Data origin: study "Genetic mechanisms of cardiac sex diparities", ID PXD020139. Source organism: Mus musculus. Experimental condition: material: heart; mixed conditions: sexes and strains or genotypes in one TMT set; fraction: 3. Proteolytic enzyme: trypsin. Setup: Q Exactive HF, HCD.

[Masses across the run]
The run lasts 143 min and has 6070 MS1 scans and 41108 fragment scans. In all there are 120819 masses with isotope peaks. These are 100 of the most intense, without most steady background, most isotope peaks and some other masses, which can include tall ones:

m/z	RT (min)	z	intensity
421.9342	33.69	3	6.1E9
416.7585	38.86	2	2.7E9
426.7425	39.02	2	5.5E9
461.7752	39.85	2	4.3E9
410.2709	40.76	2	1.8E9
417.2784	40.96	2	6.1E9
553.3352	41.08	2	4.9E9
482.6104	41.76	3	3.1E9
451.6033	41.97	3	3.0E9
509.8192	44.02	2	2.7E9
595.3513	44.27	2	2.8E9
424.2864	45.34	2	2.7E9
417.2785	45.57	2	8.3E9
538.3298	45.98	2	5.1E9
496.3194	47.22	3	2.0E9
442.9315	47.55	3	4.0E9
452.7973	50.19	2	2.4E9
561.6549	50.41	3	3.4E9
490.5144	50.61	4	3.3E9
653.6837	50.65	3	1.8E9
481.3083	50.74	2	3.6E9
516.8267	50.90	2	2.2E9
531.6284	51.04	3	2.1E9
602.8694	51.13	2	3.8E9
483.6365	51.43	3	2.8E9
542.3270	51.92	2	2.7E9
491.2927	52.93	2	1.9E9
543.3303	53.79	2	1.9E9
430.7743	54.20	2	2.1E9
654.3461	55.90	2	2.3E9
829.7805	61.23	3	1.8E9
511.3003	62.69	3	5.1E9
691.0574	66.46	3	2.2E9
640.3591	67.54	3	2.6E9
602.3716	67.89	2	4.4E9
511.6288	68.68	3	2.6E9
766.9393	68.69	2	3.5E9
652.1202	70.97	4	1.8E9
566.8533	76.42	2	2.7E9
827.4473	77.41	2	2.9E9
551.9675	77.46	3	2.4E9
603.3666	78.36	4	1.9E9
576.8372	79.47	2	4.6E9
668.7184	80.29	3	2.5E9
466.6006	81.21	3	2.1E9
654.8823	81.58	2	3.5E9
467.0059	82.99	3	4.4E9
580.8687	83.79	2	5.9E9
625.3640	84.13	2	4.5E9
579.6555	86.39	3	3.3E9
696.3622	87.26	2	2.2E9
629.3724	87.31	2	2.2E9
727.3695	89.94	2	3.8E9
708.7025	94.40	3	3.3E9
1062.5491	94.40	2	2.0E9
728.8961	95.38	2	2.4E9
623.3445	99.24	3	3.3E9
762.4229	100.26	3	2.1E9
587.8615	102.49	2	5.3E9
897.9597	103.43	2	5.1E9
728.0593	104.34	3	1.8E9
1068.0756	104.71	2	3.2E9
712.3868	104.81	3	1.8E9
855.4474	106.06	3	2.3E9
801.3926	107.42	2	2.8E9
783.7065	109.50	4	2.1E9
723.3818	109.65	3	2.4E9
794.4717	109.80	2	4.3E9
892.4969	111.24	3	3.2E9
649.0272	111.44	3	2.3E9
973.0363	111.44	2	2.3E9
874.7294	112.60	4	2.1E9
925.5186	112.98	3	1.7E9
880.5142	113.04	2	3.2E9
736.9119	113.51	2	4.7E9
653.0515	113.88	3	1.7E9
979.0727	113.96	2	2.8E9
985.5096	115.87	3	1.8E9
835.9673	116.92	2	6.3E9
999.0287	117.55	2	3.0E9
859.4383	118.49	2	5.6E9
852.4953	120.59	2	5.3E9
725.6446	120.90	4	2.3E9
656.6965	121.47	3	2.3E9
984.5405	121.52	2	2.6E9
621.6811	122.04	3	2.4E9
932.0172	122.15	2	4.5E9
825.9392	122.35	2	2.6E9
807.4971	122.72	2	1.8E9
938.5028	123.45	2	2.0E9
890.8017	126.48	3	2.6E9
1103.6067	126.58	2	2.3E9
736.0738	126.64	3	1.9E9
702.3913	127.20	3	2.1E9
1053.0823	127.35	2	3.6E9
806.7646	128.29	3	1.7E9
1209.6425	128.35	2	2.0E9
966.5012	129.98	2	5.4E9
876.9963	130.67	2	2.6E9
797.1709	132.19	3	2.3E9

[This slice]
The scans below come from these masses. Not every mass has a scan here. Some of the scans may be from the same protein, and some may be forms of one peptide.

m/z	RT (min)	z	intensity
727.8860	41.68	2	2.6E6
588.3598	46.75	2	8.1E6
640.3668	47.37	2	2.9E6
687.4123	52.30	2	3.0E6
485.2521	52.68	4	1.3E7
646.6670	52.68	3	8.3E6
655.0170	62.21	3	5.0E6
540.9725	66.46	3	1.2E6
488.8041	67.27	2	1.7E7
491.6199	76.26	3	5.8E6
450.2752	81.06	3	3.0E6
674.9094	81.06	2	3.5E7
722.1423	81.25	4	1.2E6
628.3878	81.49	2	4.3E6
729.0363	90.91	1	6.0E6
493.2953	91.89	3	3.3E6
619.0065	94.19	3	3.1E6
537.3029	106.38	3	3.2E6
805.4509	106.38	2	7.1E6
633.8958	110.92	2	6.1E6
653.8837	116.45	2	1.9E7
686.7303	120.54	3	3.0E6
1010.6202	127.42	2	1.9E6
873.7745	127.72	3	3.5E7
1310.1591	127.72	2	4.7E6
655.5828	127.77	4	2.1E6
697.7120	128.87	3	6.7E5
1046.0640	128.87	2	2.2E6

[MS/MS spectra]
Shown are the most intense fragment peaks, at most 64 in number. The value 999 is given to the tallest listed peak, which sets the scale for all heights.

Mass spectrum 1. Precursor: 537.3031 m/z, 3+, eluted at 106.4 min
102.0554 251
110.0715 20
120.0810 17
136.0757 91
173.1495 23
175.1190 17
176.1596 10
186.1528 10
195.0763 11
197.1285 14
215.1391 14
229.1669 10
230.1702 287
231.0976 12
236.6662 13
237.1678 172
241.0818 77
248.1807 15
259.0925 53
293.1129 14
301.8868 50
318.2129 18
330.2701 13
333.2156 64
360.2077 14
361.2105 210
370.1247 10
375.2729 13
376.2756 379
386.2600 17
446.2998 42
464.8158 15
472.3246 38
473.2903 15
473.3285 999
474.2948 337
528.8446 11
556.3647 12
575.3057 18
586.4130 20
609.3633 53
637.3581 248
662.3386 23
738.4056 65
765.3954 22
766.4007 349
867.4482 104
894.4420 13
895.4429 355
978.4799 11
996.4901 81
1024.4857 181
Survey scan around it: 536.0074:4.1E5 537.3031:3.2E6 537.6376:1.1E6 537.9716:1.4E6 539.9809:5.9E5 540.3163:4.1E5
Best match: [+229.1629]-MLYEEEIPK[+229.1629] (99%)
From: Protein phosphatase 1 regulatory subunit 12B (Ppp1r12b, Q8BG95)
What each peak is: 376.28 (y1), 473.33 (y2), 237.17 (y2^2), 586.41 (y3), 361.21 (b1), 474.29 (b2), 637.36 (b3), 766.40 (b4), 895.44 (b5), 1024.49 (b6), 333.22 (a1), 446.30 (a2), 609.36 (a3), 738.41 (a4), 867.45 (a5), 996.49 (a6), 231.10 (internal EE-CO), 241.08 (internal EE-H2O), 259.09 (internal EE), 293.11 (internal YE), 102.06 (immonium E), 136.08 (immonium Y), 230.17 (whole tag)

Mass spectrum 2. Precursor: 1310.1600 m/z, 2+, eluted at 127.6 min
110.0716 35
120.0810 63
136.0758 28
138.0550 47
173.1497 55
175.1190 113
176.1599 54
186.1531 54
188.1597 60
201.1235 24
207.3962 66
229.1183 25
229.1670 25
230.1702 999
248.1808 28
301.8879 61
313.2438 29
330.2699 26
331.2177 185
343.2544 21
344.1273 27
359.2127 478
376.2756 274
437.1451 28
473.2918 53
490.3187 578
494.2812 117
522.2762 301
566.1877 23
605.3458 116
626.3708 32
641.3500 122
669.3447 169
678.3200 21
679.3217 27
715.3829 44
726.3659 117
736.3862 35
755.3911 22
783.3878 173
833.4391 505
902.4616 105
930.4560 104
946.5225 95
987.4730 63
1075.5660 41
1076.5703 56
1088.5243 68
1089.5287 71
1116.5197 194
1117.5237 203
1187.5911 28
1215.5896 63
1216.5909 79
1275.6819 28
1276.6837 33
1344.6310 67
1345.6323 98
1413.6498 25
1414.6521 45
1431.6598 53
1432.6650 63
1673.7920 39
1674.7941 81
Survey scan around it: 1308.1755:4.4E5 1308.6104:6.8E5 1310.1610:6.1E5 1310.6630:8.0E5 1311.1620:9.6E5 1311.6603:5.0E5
Best match: [+229.1629]-EYFGGFGEVESIELPMDNK[+229.1629] (99%)
From: Heterogeneous nuclear ribonucleoprotein D0 (Hnrnpd, Q60668)
What each peak is: 376.28 (y1), 490.32 (y2), 605.35 (y3), 736.39 (y4), 833.44 (y5), 946.52 (y6), 1075.57 (y7), 1275.68 (y9), 359.21 (b1), 522.28 (b2), 669.34 (b3), 726.37 (b4), 783.39 (b5), 930.46 (b6), 987.47 (b7), 1116.52 (b8), 1215.59 (b9), 1344.63 (b10), 1431.66 (b11), 1673.79 (b13), 473.29 (y2-NH3), 1413.65 (b11-H2O), 331.22 (a1), 494.28 (a2), 641.35 (a3), 755.39 (a5), 902.46 (a6), 1088.52 (a8), 1187.59 (a9), 201.12 (internal SI), 229.12 (internal EV), 344.13 (internal PMD), 120.08 (immonium F), 136.08 (immonium Y), 230.17 (whole tag), 1089.53 (a8+i), 1117.52 (b8+i), 1216.59 (b9+i), 1276.68 (y9+i), 1345.63 (b10+i), 1432.67 (b11+i)

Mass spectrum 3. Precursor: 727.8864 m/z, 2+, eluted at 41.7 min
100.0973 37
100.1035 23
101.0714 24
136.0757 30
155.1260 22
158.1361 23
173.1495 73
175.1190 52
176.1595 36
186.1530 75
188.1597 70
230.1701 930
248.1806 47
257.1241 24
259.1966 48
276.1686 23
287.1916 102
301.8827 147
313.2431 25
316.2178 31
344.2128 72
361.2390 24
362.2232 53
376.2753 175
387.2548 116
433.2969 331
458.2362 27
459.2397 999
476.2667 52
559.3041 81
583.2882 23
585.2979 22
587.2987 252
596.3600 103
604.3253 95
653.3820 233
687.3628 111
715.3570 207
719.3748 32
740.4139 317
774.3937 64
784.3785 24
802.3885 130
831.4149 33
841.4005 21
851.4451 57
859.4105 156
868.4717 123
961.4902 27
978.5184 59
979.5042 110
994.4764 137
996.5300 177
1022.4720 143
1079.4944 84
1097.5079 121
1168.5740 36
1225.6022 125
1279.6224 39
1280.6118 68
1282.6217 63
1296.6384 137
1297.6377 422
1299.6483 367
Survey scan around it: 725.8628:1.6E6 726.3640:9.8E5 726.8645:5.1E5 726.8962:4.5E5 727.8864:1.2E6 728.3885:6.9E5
Best match: [+229.1629]-GGDQQSGYGK[+229.1629] (99%)
From: a variant or close relative of Heterogeneous nuclear ribonucleoprotein D0 (Hnrnpd, Q60668)
What each peak is: 376.28 (y1), 433.30 (y2), 596.36 (y3), 653.38 (y4), 740.41 (y5), 868.47 (y6), 996.53 (y7), 1168.57 (y9), 287.19 (b1), 344.21 (b2), 459.24 (b3), 587.30 (b4), 715.36 (b5), 802.39 (b6), 859.41 (b7), 1022.47 (b8), 1079.49 (b9), 851.45 (y6-NH3), 978.52 (y7-H2O), 979.50 (y7-NH3), 784.38 (b6-H2O), 841.40 (b7-H2O), 259.20 (a1), 316.22 (a2), 559.30 (a4), 687.36 (a5), 774.39 (a6), 831.41 (a7), 994.48 (a8), 719.37 (p-NH3^2), 257.12 (internal QQ), 101.07 (immonium Q), 136.08 (immonium Y), 230.17 (whole tag)

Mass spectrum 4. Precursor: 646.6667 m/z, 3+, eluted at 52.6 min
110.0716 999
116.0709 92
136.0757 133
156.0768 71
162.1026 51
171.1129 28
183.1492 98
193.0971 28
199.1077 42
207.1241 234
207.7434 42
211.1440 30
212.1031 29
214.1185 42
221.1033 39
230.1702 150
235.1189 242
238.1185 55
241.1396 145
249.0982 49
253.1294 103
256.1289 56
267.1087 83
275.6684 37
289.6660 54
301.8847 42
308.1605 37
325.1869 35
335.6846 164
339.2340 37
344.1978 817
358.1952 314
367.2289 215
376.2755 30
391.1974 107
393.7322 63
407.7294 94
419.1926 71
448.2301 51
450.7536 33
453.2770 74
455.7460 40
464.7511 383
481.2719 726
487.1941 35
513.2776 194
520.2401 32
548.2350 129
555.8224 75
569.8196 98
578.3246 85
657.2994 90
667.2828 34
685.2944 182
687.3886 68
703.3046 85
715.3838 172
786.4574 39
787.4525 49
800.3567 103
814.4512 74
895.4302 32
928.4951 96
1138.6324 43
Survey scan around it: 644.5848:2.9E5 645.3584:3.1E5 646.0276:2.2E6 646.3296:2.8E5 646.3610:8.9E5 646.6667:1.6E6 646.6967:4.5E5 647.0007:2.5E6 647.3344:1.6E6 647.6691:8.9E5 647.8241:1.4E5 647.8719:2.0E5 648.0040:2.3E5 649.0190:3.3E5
Best match: [+229.1629]-HNPHVNPLPTGYEHP (99%)
From: Cytochrome c oxidase subunit 6A2, mitochondrial (Cox6a2, P43023)
What each peak is: 116.07 (y1), 253.13 (y2), 703.30 (y6), 800.36 (y7), 367.23 (b1), 481.27 (b2), 241.14 (b2^2), 578.32 (b3), 289.67 (b3^2), 715.38 (b4), 358.20 (b4^2), 814.45 (b5), 407.73 (b5^2), 928.50 (b6), 464.75 (b6^2), 513.28 (b7^2), 1138.63 (b8), 569.82 (b8^2), 235.12 (y2-H2O), 685.29 (y6-H2O), 895.43 (y8-H2O), 455.75 (b6-H2O^2), 339.23 (a1), 453.28 (a2), 687.39 (a4), 786.46 (a5), 171.11 (internal PT-CO), 183.15 (internal PL-CO), 199.11 (internal PT), 211.14 (internal PL), 212.10 (internal NP), 214.12 (internal VN), 238.12 (internal PTG-H2O), 249.10 (internal EH-H2O), 256.13 (internal PTG), 267.11 (internal EH), 325.19 (internal NPL), 419.19 (internal PTGY), 448.23 (internal NPHV), 487.19 (internal GYEH), 548.24 (internal PTGYE), 110.07 (immonium H), 136.08 (immonium Y), 230.17 (whole tag)

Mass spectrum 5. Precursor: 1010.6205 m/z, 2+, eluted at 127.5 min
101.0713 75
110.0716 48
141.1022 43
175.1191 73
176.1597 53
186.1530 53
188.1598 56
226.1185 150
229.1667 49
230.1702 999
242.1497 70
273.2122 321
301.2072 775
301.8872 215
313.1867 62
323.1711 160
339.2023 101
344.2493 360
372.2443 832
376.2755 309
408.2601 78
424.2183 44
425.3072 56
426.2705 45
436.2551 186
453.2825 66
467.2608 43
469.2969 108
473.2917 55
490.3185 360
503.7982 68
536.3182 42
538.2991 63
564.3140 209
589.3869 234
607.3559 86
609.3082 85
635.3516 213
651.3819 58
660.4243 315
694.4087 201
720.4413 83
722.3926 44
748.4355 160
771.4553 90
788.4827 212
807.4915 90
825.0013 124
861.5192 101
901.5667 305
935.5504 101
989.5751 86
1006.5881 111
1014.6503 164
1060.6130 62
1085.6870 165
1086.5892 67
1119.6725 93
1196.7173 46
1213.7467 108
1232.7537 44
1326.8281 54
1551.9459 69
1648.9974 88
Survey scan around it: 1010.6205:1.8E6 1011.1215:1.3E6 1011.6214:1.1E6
Best match: [+229.1629]-AAPPQLQALLQAVNK[+229.1629] (99%)
From: Peroxisomal membrane protein 4 (Pxmp4, Q9JJW0)
What each peak is: 376.28 (y1), 490.32 (y2), 589.39 (y3), 660.42 (y4), 788.48 (y5), 901.57 (y6), 1014.65 (y7), 1085.69 (y8), 1213.75 (y9), 1326.83 (y10), 1551.95 (y12), 1649.00 (y13), 825.00 (y13^2), 301.21 (b1), 372.24 (b2), 469.30 (b3), 694.41 (b5), 807.49 (b6), 935.55 (b7), 1006.59 (b8), 1119.67 (b9), 1232.75 (b10), 473.29 (y2-NH3), 771.46 (y5-NH3), 1196.72 (y9-NH3), 273.21 (a1), 344.25 (a2), 226.12 (internal PQ), 242.15 (internal QL), 313.19 (internal LQA), 323.17 (internal PPQ), 339.20 (internal PQL), 426.27 (internal LQAL), 436.26 (internal PPQL), 467.26 (internal PQLQ), 538.30 (internal PQLQA), 564.31 (internal PPQLQ), 635.35 (internal PPQLQA), 651.38 (internal PQLQAL), 101.07 (immonium Q), 230.17 (whole tag)

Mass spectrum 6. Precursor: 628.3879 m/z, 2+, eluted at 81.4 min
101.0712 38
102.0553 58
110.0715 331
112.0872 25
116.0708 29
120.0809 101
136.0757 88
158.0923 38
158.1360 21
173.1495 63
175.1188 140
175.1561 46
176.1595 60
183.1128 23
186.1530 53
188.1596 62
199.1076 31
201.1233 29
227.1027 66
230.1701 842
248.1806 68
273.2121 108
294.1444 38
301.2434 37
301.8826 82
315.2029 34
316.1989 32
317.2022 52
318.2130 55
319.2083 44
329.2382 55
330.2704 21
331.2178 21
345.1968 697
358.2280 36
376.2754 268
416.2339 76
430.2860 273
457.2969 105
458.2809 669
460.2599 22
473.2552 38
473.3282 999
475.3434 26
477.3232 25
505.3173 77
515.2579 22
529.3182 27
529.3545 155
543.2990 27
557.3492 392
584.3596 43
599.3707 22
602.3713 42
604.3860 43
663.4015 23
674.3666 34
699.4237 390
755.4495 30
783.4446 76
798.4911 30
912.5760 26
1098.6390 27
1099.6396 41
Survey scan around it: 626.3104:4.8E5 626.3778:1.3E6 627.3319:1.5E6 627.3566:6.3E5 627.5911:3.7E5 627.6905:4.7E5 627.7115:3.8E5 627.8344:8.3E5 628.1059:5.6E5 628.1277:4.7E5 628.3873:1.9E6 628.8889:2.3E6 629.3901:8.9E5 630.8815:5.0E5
Best match: [+229.1629]-DLVPEPK[+229.1629] (99%)
From: Cytochrome c oxidase subunit 5A, mitochondrial (Cox5a, P12787)
What each peak is: 376.28 (y1), 473.33 (y2), 602.37 (y3), 699.42 (y4), 798.49 (y5), 345.20 (b1), 458.28 (b2), 557.35 (b3), 783.44 (b5), 584.36 (y3-H2O), 317.20 (a1), 430.29 (a2), 529.35 (a3), 755.45 (a5), 199.11 (internal PE-CO), 227.10 (internal PE), 102.06 (immonium E), 230.17 (whole tag)

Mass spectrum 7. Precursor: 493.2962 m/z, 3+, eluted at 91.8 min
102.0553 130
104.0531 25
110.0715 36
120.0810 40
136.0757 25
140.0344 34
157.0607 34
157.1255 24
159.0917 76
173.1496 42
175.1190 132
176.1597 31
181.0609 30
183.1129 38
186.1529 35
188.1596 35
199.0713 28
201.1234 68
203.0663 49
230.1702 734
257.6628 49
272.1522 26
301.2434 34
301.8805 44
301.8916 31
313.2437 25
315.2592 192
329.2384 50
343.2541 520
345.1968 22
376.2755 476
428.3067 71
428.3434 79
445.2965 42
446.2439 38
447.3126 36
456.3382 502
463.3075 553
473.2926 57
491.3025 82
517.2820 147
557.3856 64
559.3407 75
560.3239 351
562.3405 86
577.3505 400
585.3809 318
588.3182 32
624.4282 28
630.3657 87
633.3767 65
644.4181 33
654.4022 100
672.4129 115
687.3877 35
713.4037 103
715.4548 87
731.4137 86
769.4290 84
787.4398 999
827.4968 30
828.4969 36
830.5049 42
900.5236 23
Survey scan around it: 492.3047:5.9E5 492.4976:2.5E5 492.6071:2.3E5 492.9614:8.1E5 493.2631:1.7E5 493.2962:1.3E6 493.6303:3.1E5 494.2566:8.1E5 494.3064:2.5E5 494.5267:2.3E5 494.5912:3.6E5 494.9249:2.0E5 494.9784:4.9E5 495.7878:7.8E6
Best match: [+229.1629]-LIESDLNSK[+229.1629] via the M+1 peak (99%)
From: Protein phosphatase 1 regulatory subunit 12B (Ppp1r12b, Q8BG95)
What each peak is: 376.28 (y1), 463.31 (y2), 577.35 (y3), 343.25 (b1), 456.34 (b2), 585.38 (b3), 672.41 (b4), 787.44 (b5), 900.52 (b6), 445.30 (y2-H2O), 559.34 (y3-H2O), 560.32 (y3-NH3), 654.40 (b4-H2O), 769.43 (b5-H2O), 315.26 (a1), 428.34 (a2), 557.39 (a3), 644.42 (a4), 203.07 (internal SD), 102.06 (immonium E), 230.17 (whole tag)

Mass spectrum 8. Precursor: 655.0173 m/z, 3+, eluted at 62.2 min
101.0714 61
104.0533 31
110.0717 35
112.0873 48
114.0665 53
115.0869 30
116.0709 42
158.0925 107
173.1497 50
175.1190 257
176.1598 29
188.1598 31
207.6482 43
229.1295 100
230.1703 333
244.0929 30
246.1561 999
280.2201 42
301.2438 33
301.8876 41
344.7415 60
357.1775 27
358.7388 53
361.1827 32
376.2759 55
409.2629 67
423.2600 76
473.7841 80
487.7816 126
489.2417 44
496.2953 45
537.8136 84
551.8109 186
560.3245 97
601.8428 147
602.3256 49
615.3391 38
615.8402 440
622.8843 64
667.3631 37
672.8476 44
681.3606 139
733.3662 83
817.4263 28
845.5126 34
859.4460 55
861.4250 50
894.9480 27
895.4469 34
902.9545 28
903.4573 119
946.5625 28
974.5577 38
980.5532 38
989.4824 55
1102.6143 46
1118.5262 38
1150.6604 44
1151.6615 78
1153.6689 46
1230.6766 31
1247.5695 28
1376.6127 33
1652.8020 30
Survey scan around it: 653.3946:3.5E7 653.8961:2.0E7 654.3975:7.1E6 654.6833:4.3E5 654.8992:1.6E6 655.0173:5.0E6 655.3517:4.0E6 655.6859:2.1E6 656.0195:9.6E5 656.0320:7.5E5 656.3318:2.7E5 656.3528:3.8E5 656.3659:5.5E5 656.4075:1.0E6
Best match: [+229.1629]-K[+229.1629]EEEQQMLQDAR (99%)
From: Protein phosphatase 1 regulatory subunit 12B (Ppp1r12b, Q8BG95)
What each peak is: 175.12 (y1), 246.16 (y2), 361.18 (y3), 489.24 (y4), 602.33 (y5), 733.37 (y6), 861.43 (y7), 989.48 (y8), 1118.53 (y9), 1247.57 (y10), 1376.61 (y11), 358.74 (b2^2), 845.51 (b3), 423.26 (b3^2), 974.56 (b4), 487.78 (b4^2), 1102.61 (b5), 551.81 (b5^2), 1230.68 (b6), 615.84 (b6^2), 681.36 (b7^2), 859.45 (b10^2), 158.09 (y1-NH3), 229.13 (y2-NH3), 672.85 (b7-NH3^2), 946.56 (a4), 244.09 (internal QD), 357.18 (internal LQD), 101.07 (immonium Q), 104.05 (immonium M), 112.09 (immonium R-NH3), 230.17 (whole tag)

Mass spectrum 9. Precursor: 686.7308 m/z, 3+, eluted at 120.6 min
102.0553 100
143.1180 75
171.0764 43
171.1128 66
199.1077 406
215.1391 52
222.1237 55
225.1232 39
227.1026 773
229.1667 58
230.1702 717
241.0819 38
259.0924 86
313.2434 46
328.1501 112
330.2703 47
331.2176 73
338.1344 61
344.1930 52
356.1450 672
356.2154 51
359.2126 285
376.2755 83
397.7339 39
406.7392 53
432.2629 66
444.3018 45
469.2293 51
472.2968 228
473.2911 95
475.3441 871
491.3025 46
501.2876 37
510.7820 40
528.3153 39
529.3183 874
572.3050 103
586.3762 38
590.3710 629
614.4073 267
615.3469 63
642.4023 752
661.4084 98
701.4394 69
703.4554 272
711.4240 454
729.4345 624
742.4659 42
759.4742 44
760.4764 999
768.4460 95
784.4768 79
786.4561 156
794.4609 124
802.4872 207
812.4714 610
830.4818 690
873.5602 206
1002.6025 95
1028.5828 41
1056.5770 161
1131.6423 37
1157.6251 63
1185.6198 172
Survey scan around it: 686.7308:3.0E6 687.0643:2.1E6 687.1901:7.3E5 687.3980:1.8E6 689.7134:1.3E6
Best match: [+229.1629]-ELGISTPEELGLDK[+229.1629]V (99%)
From: Cytochrome c oxidase subunit 5A, mitochondrial (Cox5a, P12787)
What each peak is: 475.34 (y2), 590.37 (y3), 703.46 (y4), 760.48 (y5), 873.56 (y6), 1002.60 (y7), 1131.64 (y8), 359.21 (b1), 472.30 (b2), 529.32 (b3), 642.40 (b4), 729.43 (b5), 830.48 (b6), 1056.58 (b8), 1185.62 (b9), 742.47 (y5-H2O), 711.42 (b5-H2O), 812.47 (b6-H2O), 331.22 (a1), 444.30 (a2), 614.41 (a4), 701.44 (a5), 802.49 (a6), 1028.58 (a8), 1157.63 (a9), 143.12 (internal LG-CO), 171.11 (internal LG), 199.11 (internal TP), 227.10 (internal PE), 241.08 (internal EE-H2O), 259.09 (internal EE), 328.15 (internal TPE), 338.13 (internal PEE-H2O), 356.15 (internal PEE), 469.23 (internal PEEL), 473.29 (internal DK[+229.1629]), 586.38 (internal LDK[+229.1629]), 102.06 (immonium E), 230.17 (whole tag)

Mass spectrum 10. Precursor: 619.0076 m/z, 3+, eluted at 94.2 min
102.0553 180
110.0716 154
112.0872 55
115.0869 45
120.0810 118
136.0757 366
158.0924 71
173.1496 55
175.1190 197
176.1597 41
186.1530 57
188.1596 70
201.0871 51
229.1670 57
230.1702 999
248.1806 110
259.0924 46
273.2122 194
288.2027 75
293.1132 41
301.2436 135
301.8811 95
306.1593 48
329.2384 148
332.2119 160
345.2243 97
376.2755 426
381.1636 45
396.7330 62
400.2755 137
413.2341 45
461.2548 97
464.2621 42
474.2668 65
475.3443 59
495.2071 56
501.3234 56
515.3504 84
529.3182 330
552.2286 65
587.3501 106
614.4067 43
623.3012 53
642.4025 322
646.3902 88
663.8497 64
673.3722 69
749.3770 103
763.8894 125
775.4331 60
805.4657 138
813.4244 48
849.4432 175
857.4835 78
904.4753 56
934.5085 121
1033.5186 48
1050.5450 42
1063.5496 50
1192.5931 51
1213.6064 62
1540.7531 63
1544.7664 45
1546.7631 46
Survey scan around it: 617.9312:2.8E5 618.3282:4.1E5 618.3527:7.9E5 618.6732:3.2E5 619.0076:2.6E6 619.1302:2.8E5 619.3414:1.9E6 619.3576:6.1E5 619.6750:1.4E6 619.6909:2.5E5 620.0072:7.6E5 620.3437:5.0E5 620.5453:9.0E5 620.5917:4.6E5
Best match: unknown

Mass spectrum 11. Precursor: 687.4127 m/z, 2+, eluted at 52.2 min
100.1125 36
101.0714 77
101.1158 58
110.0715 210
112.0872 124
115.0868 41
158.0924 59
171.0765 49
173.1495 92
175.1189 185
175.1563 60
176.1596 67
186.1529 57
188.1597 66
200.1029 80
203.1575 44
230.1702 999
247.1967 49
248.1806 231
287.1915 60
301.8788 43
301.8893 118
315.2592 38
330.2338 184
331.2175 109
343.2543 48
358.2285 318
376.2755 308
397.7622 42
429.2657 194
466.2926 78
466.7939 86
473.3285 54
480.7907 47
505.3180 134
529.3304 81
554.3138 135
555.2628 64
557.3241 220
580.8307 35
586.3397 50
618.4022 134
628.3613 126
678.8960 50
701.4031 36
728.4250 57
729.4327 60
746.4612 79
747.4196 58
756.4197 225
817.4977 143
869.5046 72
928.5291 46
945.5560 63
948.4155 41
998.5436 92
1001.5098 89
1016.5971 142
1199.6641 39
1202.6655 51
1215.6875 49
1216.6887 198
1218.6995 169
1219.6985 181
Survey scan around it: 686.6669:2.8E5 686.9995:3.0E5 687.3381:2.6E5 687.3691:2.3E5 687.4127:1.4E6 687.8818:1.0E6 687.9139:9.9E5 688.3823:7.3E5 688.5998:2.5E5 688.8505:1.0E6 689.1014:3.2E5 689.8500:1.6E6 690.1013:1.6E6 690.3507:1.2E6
Best match: [+229.1629]-QAQAQLEK[+229.1629] (99%)
From: Voltage-dependent L-type calcium channel subunit beta-2 (Cacnb2, Q8CC27)
What each peak is: 376.28 (y1), 505.32 (y2), 618.40 (y3), 746.46 (y4), 817.50 (y5), 945.56 (y6), 1016.60 (y7), 358.23 (b1), 429.27 (b2), 557.32 (b3), 628.36 (b4), 756.42 (b5), 869.50 (b6), 998.54 (b7), 729.43 (y4-NH3), 928.53 (y6-NH3), 330.23 (a1), 529.33 (a3), 728.43 (a5), 678.90 (p-NH3^2), 101.07 (immonium Q), 230.17 (whole tag)

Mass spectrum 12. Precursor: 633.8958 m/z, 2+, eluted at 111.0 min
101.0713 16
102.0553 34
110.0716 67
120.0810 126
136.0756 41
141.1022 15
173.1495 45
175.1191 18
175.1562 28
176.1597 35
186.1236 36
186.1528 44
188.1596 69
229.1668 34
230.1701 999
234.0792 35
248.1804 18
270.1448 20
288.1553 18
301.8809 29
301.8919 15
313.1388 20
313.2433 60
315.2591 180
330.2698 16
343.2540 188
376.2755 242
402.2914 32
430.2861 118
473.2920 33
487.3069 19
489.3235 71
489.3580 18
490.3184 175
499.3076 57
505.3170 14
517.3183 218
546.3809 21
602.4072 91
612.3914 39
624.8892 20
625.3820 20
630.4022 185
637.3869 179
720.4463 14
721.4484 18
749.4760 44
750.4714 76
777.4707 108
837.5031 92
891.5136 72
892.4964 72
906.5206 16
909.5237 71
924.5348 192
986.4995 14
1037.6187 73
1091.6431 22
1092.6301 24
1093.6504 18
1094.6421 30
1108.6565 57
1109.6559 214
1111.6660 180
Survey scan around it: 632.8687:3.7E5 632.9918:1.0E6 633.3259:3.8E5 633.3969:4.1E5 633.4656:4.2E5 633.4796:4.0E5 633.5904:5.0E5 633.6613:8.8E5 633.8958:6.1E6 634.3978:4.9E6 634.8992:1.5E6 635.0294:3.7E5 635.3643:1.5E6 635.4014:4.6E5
Best match: [+229.1629]-LSSLFNK[+229.1629] (99%)
From: Protein phosphatase 1 regulatory subunit 12B (Ppp1r12b, Q8BG95)
What each peak is: 376.28 (y1), 490.32 (y2), 637.39 (y3), 750.47 (y4), 837.50 (y5), 924.53 (y6), 343.25 (b1), 430.29 (b2), 517.32 (b3), 630.40 (b4), 777.47 (b5), 891.51 (b6), 473.29 (y2-NH3), 906.52 (y6-H2O), 499.31 (b3-H2O), 612.39 (b4-H2O), 315.26 (a1), 402.29 (a2), 489.32 (a3), 602.41 (a4), 749.48 (a5), 624.89 (p-H2O^2), 625.38 (p-NH3^2), 270.14 (internal SSL-H2O), 288.16 (internal SSL), 120.08 (immonium F), 230.17 (whole tag)

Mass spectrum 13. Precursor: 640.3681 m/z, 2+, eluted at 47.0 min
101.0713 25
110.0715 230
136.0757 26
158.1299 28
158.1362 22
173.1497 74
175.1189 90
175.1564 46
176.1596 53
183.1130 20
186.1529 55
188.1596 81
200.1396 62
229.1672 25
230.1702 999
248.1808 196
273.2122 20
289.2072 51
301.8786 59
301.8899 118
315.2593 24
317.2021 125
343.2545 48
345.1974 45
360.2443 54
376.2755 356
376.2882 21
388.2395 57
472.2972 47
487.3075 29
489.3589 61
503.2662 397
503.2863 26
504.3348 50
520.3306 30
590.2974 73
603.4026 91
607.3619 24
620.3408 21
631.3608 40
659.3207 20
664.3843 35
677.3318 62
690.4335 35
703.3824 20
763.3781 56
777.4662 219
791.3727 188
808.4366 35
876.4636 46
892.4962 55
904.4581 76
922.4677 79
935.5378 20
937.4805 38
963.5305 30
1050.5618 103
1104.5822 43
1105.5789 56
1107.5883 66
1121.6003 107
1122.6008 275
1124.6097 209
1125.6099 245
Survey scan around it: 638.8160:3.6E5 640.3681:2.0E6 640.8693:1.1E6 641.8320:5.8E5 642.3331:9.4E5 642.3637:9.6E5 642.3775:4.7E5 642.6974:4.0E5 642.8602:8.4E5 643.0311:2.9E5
Best match: [+229.1629]-SADSSNLK[+229.1629] (99%)
From: Zinc finger X-chromosomal protein (Zfx, P17012) (or a close relative)
What each peak is: 376.28 (y1), 489.36 (y2), 603.40 (y3), 690.43 (y4), 777.47 (y5), 892.50 (y6), 963.53 (y7), 317.20 (b1), 388.24 (b2), 503.27 (b3), 590.30 (b4), 677.33 (b5), 791.37 (b6), 904.46 (b7), 659.32 (b5-H2O), 289.21 (a1), 360.24 (a2), 763.38 (a6), 876.46 (a7), 631.36 (p-H2O^2), 230.17 (whole tag)

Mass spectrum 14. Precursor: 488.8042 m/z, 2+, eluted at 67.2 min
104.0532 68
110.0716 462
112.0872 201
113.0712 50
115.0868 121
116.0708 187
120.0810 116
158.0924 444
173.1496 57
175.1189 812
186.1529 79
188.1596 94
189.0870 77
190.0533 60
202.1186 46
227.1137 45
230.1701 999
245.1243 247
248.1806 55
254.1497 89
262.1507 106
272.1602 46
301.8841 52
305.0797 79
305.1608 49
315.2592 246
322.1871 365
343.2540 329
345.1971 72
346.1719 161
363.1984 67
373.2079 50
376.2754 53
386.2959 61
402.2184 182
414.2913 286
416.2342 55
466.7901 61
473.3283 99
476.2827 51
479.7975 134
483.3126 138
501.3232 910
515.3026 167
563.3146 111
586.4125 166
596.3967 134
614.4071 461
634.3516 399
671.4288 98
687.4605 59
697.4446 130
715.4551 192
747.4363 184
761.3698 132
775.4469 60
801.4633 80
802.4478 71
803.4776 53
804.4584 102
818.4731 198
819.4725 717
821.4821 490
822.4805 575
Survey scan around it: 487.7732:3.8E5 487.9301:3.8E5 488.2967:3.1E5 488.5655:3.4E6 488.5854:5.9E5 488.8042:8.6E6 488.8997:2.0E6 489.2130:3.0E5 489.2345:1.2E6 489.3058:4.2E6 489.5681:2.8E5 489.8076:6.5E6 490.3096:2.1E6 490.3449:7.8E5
Best match: [+229.1629]-LASLTSR (99%)
From: Protein phosphatase 1 regulatory subunit 12B (Ppp1r12b, Q8BG95) (or a close relative)
What each peak is: 175.12 (y1), 262.15 (y2), 363.20 (y3), 476.28 (y4), 563.31 (y5), 634.35 (y6), 343.25 (b1), 414.29 (b2), 501.32 (b3), 614.41 (b4), 715.46 (b5), 158.09 (y1-NH3), 245.12 (y2-NH3), 346.17 (y3-NH3), 483.31 (b3-H2O), 596.40 (b4-H2O), 697.44 (b5-H2O), 315.26 (a1), 386.30 (a2), 473.33 (a3), 586.41 (a4), 687.46 (a5), 479.80 (p-H2O^2), 189.09 (internal TS), 254.15 (internal ASL-H2O), 272.16 (internal ASL), 373.21 (internal ASLT), 112.09 (immonium R-NH3), 230.17 (whole tag)

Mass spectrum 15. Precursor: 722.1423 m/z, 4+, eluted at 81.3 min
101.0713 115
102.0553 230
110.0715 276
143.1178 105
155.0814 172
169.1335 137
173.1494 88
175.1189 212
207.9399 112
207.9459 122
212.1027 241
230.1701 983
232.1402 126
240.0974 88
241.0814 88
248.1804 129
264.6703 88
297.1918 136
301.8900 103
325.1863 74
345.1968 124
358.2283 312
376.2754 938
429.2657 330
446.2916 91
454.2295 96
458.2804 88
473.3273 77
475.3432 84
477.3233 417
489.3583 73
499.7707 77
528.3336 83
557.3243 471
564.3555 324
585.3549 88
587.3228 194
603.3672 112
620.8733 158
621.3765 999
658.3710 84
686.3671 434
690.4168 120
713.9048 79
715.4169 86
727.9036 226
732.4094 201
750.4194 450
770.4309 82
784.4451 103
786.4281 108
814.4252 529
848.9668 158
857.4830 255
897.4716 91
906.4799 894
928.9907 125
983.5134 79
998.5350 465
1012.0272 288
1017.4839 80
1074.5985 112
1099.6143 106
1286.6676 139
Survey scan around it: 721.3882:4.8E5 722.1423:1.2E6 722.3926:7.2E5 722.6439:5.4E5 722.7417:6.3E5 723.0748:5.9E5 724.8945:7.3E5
Best match: [+229.1629]-QAQEQPGEK[+229.1629]LEDPGGLEGSTK[+229.1629] (99%)
From: Protein phosphatase 1 regulatory subunit 12B (Ppp1r12b, Q8BG95)
What each peak is: 376.28 (y1), 477.32 (y2), 564.36 (y3), 621.38 (y4), 750.42 (y5), 1074.60 (y9), 358.23 (b1), 429.27 (b2), 557.32 (b3), 686.37 (b4), 814.43 (b5), 727.90 (b9^2), 784.45 (b10^2), 848.97 (b11^2), 906.48 (b12^2), 983.51 (b14^2), 1012.03 (b15^2), 603.37 (y4-H2O), 732.41 (y5-H2O), 897.47 (b12-H2O^2), 658.37 (a4), 786.43 (a5), 155.08 (internal PG), 212.10 (internal PGG), 325.19 (internal PGGL), 454.23 (internal PGGLE), 715.42 (internal K[+229.1629]LED), 101.07 (immonium Q), 102.06 (immonium E), 230.17 (whole tag)

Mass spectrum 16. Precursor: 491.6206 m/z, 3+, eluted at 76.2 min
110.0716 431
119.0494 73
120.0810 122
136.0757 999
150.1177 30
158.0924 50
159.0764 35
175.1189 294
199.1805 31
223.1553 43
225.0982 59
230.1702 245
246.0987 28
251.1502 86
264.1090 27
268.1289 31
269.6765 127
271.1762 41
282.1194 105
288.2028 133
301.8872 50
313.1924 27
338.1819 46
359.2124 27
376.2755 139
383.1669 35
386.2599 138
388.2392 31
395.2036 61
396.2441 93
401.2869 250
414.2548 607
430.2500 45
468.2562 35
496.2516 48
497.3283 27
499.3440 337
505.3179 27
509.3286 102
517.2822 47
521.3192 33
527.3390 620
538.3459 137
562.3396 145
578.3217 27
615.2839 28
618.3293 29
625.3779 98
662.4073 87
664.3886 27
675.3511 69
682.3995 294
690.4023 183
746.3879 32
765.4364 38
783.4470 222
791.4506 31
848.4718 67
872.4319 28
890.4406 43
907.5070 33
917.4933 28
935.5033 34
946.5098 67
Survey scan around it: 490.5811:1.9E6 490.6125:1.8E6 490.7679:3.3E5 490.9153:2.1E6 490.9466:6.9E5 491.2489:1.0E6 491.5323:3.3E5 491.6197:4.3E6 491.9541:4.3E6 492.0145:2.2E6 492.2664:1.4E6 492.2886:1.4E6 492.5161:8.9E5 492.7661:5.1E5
Best match: [+229.1629]-PSLYTGSHLLR (99%)
From: Protein phosphatase 1 regulatory subunit 12B (Ppp1r12b, Q8BG95)
What each peak is: 175.12 (y1), 288.20 (y2), 401.29 (y3), 538.35 (y4), 269.68 (y4^2), 625.38 (y5), 313.19 (y5^2), 682.40 (y6), 783.45 (y7), 946.51 (y8), 414.25 (b2), 527.34 (b3), 690.40 (b4), 791.45 (b5), 848.47 (b6), 935.50 (b7), 158.09 (y1-NH3), 271.18 (y2-NH3), 521.32 (y4-NH3), 664.39 (y6-H2O), 765.44 (y7-H2O), 396.24 (b2-H2O), 509.33 (b3-H2O), 917.49 (b7-H2O), 386.26 (a2), 499.34 (a3), 662.41 (a4), 907.51 (a7), 159.08 (internal TG), 223.16 (internal HL-CO), 225.10 (internal SH), 251.15 (internal HL), 264.11 (internal GSH-H2O), 282.12 (internal GSH), 338.18 (internal SHL), 383.17 (internal TGSH), 395.20 (internal GSHL), 110.07 (immonium H), 136.08 (immonium Y), 230.17 (whole tag)

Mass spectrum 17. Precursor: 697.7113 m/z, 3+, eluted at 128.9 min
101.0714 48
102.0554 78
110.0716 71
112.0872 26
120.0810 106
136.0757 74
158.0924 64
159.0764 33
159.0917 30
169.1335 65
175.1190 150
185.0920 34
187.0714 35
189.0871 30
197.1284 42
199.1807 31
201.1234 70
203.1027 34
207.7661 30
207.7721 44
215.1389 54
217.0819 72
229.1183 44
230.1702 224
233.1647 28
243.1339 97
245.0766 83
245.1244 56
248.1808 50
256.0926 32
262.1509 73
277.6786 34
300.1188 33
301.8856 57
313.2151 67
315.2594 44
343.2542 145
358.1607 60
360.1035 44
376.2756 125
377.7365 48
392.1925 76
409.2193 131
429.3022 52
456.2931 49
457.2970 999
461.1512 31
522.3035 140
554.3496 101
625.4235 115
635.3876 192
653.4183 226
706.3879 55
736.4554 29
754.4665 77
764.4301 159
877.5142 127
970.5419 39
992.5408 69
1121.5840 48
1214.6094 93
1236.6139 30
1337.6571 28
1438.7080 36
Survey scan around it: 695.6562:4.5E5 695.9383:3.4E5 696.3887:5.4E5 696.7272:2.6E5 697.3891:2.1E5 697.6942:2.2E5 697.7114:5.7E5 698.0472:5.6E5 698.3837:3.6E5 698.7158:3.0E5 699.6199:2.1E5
Best match: [+229.1629]-LNPVTTDEDLEIIFSR (99%)
From: Peptidyl-prolyl cis-trans isomerase-like 4 (Ppil4, Q9CXG3)
What each peak is: 175.12 (y1), 262.15 (y2), 409.22 (y3), 522.30 (y4), 635.39 (y5), 764.43 (y6), 877.51 (y7), 992.54 (y8), 1121.58 (y9), 1236.61 (y10), 1337.66 (y11), 1438.71 (y12), 343.25 (b1), 457.30 (b2), 554.35 (b3), 653.42 (b4), 754.47 (b5), 970.54 (b7), 1214.61 (b9), 158.09 (y1-NH3), 245.12 (y2-NH3), 392.19 (y3-NH3), 736.46 (b5-H2O), 315.26 (a1), 429.30 (a2), 625.42 (a4), 169.13 (internal PV-CO), 185.09 (internal TT-H2O), 189.09 (internal TD-CO), 197.13 (internal PV), 201.12 (internal VT), 203.10 (internal TT), 215.14 (internal LE-CO), 217.08 (internal TD), 229.12 (internal DL), 243.13 (internal LE), 245.08 (internal DE), 358.16 (internal EDL), 360.10 (internal DED), 461.15 (internal TDED), 102.06 (immonium E), 112.09 (immonium R-NH3), 120.08 (immonium F), 230.17 (whole tag)

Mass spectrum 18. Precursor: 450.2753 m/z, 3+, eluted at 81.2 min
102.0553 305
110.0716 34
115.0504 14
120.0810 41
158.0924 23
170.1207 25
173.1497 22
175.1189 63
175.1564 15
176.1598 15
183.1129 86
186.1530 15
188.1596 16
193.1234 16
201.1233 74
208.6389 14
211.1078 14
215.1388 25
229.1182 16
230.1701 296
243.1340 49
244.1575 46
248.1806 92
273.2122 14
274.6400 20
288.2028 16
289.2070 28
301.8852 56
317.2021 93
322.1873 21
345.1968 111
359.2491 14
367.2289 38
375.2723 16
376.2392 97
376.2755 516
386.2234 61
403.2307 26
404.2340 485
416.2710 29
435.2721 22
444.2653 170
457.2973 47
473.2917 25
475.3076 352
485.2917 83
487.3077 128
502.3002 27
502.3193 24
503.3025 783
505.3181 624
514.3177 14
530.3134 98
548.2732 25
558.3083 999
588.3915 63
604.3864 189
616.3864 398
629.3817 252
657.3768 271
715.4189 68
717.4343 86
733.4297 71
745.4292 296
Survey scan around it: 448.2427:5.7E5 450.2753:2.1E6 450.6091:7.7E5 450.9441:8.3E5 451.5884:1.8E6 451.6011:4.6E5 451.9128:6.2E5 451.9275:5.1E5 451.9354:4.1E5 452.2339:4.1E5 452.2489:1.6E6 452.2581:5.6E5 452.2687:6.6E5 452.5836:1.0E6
Best match: [+229.1629]-SSVLEVEK[+229.1629] (99%)
From: Protein phosphatase 1 regulatory subunit 12B (Ppp1r12b, Q8BG95)
What each peak is: 376.28 (y1), 505.32 (y2), 604.39 (y3), 733.43 (y4), 473.29 (y6^2), 317.20 (b1), 404.23 (b2), 503.30 (b3), 616.39 (b4), 745.43 (b5), 359.25 (y1-NH3), 487.31 (y2-H2O), 244.16 (y2-H2O^2), 715.42 (y4-H2O), 386.22 (b2-H2O), 485.29 (b3-H2O), 289.21 (a1), 376.24 (a2), 475.31 (a3), 588.39 (a4), 717.43 (a5), 201.12 (internal EV-CO), 211.11 (internal EV-H2O), 215.14 (internal LE-CO), 229.12 (internal EV), 243.13 (internal LE), 102.06 (immonium E), 230.17 (whole tag)

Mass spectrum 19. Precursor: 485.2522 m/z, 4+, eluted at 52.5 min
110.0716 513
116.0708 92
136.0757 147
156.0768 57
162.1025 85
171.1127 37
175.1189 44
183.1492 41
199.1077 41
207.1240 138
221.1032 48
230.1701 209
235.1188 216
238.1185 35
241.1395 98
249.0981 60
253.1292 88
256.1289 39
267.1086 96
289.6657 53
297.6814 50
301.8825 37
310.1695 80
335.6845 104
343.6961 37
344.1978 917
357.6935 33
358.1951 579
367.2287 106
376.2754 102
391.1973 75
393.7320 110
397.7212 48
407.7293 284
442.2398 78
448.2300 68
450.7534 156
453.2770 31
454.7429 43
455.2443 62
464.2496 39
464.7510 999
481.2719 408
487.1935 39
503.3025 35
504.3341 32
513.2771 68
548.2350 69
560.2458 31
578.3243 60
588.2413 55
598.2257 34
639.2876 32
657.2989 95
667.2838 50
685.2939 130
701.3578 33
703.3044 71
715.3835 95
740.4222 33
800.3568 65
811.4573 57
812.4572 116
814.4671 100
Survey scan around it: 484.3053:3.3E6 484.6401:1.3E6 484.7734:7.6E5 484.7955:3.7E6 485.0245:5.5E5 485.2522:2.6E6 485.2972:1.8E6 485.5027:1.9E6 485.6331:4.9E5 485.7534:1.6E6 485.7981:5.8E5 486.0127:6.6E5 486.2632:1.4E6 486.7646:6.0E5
Same neutral mass as scan 4, in a different charge state and at about the same time. Recurring here: that scan's b4^2, b5^2, b6^2, b7^2, y1, y2, y6 and y7.
Best match: [+229.1629]-HNPHVNPLPTGYEHP (99%)
From: Cytochrome c oxidase subunit 6A2, mitochondrial (Cox6a2, P43023)
What each peak is: 116.07 (y1), 253.13 (y2), 703.30 (y6), 800.36 (y7), 367.23 (b1), 481.27 (b2), 241.14 (b2^2), 578.32 (b3), 289.67 (b3^2), 715.38 (b4), 358.20 (b4^2), 407.73 (b5^2), 464.75 (b6^2), 310.17 (b6^3), 513.28 (b7^2), 235.12 (y2-H2O), 685.29 (y6-H2O), 464.25 (b2-NH3), 453.28 (a2), 171.11 (internal PT-CO), 199.11 (internal PT), 238.12 (internal PTG-H2O), 249.10 (internal EH-H2O), 256.13 (internal PTG), 267.11 (internal EH), 448.23 (internal NPHV), 487.19 (internal GYEH), 548.24 (internal PTGYE), 110.07 (immonium H), 136.08 (immonium Y), 230.17 (whole tag)

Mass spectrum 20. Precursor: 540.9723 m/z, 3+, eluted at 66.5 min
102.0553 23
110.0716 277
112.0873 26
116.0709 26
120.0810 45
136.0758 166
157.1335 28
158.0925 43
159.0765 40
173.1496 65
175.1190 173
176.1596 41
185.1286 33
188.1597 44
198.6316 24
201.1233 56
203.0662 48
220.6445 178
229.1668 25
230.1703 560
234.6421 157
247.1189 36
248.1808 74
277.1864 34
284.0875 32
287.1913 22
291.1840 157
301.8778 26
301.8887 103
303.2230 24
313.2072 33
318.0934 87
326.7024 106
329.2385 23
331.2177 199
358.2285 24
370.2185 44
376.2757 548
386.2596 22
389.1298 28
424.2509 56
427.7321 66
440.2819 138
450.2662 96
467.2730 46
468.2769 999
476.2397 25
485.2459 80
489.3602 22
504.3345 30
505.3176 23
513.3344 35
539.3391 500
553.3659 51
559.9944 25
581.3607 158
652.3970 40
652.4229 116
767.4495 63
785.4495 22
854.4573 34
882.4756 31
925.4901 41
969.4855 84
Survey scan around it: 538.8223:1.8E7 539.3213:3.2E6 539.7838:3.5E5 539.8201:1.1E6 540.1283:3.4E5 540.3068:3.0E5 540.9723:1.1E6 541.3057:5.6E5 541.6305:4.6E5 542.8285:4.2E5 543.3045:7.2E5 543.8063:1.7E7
Best match: [+229.1629]-THLASDDLYK[+229.1629] (99%)
From: Ribosome production factor 2 homolog (Rpf2, Q9JJ80)
What each peak is: 376.28 (y1), 539.34 (y2), 652.42 (y3), 767.45 (y4), 882.48 (y5), 331.22 (b1), 468.28 (b2), 234.64 (b2^2), 581.36 (b3), 291.18 (b3^2), 652.40 (b4), 326.70 (b4^2), 370.22 (b5^2), 854.46 (b6), 427.73 (b6^2), 969.49 (b7), 485.25 (b7^2), 450.27 (b2-H2O), 476.24 (b7-H2O^2), 303.22 (a1), 440.28 (a2), 553.37 (a3), 157.13 (internal LA-CO), 159.08 (internal AS), 185.13 (internal LA), 203.07 (internal SD), 318.09 (internal SDD), 389.13 (internal ASDD), 110.07 (immonium H), 136.08 (immonium Y), 230.17 (whole tag)

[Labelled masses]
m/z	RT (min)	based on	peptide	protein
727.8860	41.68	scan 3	[+229.1629]-GGDQQSGYGK[+229.1629]	a variant or close relative of Hnrnpd
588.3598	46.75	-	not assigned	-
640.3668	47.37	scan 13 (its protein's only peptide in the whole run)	[+229.1629]-SADSSNLK[+229.1629]	Zfx (or a close relative) (rests on one peptide)
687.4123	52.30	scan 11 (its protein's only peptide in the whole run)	[+229.1629]-QAQAQLEK[+229.1629]	Cacnb2 (rests on one peptide)
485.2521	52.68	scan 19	[+229.1629]-HNPHVNPLPTGYEHP	Cox6a2
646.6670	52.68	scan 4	[+229.1629]-HNPHVNPLPTGYEHP	Cox6a2
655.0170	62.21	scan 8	[+229.1629]-K[+229.1629]EEEQQMLQDAR	Ppp1r12b
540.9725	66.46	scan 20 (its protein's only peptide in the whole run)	[+229.1629]-THLASDDLYK[+229.1629]	Rpf2 (rests on one peptide)
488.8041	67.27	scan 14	[+229.1629]-LASLTSR	Ppp1r12b (or a close relative)
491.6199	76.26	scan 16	[+229.1629]-PSLYTGSHLLR	Ppp1r12b
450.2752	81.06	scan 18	[+229.1629]-SSVLEVEK[+229.1629]	Ppp1r12b
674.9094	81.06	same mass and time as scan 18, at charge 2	[+229.1629]-SSVLEVEK[+229.1629]	Ppp1r12b
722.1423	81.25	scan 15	[+229.1629]-QAQEQPGEK[+229.1629]LEDPGGLEGSTK[+229.1629]	Ppp1r12b
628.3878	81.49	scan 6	[+229.1629]-DLVPEPK[+229.1629]	Cox5a
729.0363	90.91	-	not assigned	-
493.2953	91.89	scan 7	[+229.1629]-LIESDLNSK[+229.1629] via the M+1 peak	Ppp1r12b
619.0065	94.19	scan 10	not assigned	-
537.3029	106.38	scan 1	[+229.1629]-MLYEEEIPK[+229.1629]	Ppp1r12b
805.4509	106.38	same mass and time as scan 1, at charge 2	[+229.1629]-MLYEEEIPK[+229.1629]	Ppp1r12b
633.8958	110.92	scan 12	[+229.1629]-LSSLFNK[+229.1629]	Ppp1r12b
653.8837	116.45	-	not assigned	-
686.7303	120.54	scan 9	[+229.1629]-ELGISTPEELGLDK[+229.1629]V	Cox5a
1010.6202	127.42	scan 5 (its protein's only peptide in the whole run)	[+229.1629]-AAPPQLQALLQAVNK[+229.1629]	Pxmp4 (rests on one peptide)
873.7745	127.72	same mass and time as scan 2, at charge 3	[+229.1629]-EYFGGFGEVESIELPMDNK[+229.1629]	Hnrnpd
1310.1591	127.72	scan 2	[+229.1629]-EYFGGFGEVESIELPMDNK[+229.1629]	Hnrnpd
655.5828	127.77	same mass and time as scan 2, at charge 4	[+229.1629]-EYFGGFGEVESIELPMDNK[+229.1629]	Hnrnpd
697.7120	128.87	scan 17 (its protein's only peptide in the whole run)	[+229.1629]-LNPVTTDEDLEIIFSR	Ppil4 (rests on one peptide)
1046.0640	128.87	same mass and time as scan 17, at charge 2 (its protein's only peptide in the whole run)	[+229.1629]-LNPVTTDEDLEIIFSR	Ppil4 (rests on one peptide)

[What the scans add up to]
- Scans 1, 7, 8, 12, 14, 15, 16 and 18: 8 peptides of Protein phosphatase 1 regulatory subunit 12B (Ppp1r12b, Q8BG95). These scans cover residues 189-200, 318-326, 338-346, 419-425, 668-688, 735-745, 861-867 and 923-930 of its 976 residues. 1 of the peptides could also come from a close relative.
- Scans 2 and 3: 2 peptides of Heterogeneous nuclear ribonucleoprotein D0 (Hnrnpd, Q60668) or of its close relatives.
- Scans 6 and 9: 2 peptides of Cytochrome c oxidase subunit 5A, mitochondrial (Cox5a, P12787). These scans cover residues 77-83 and 132-146 of its 146 residues.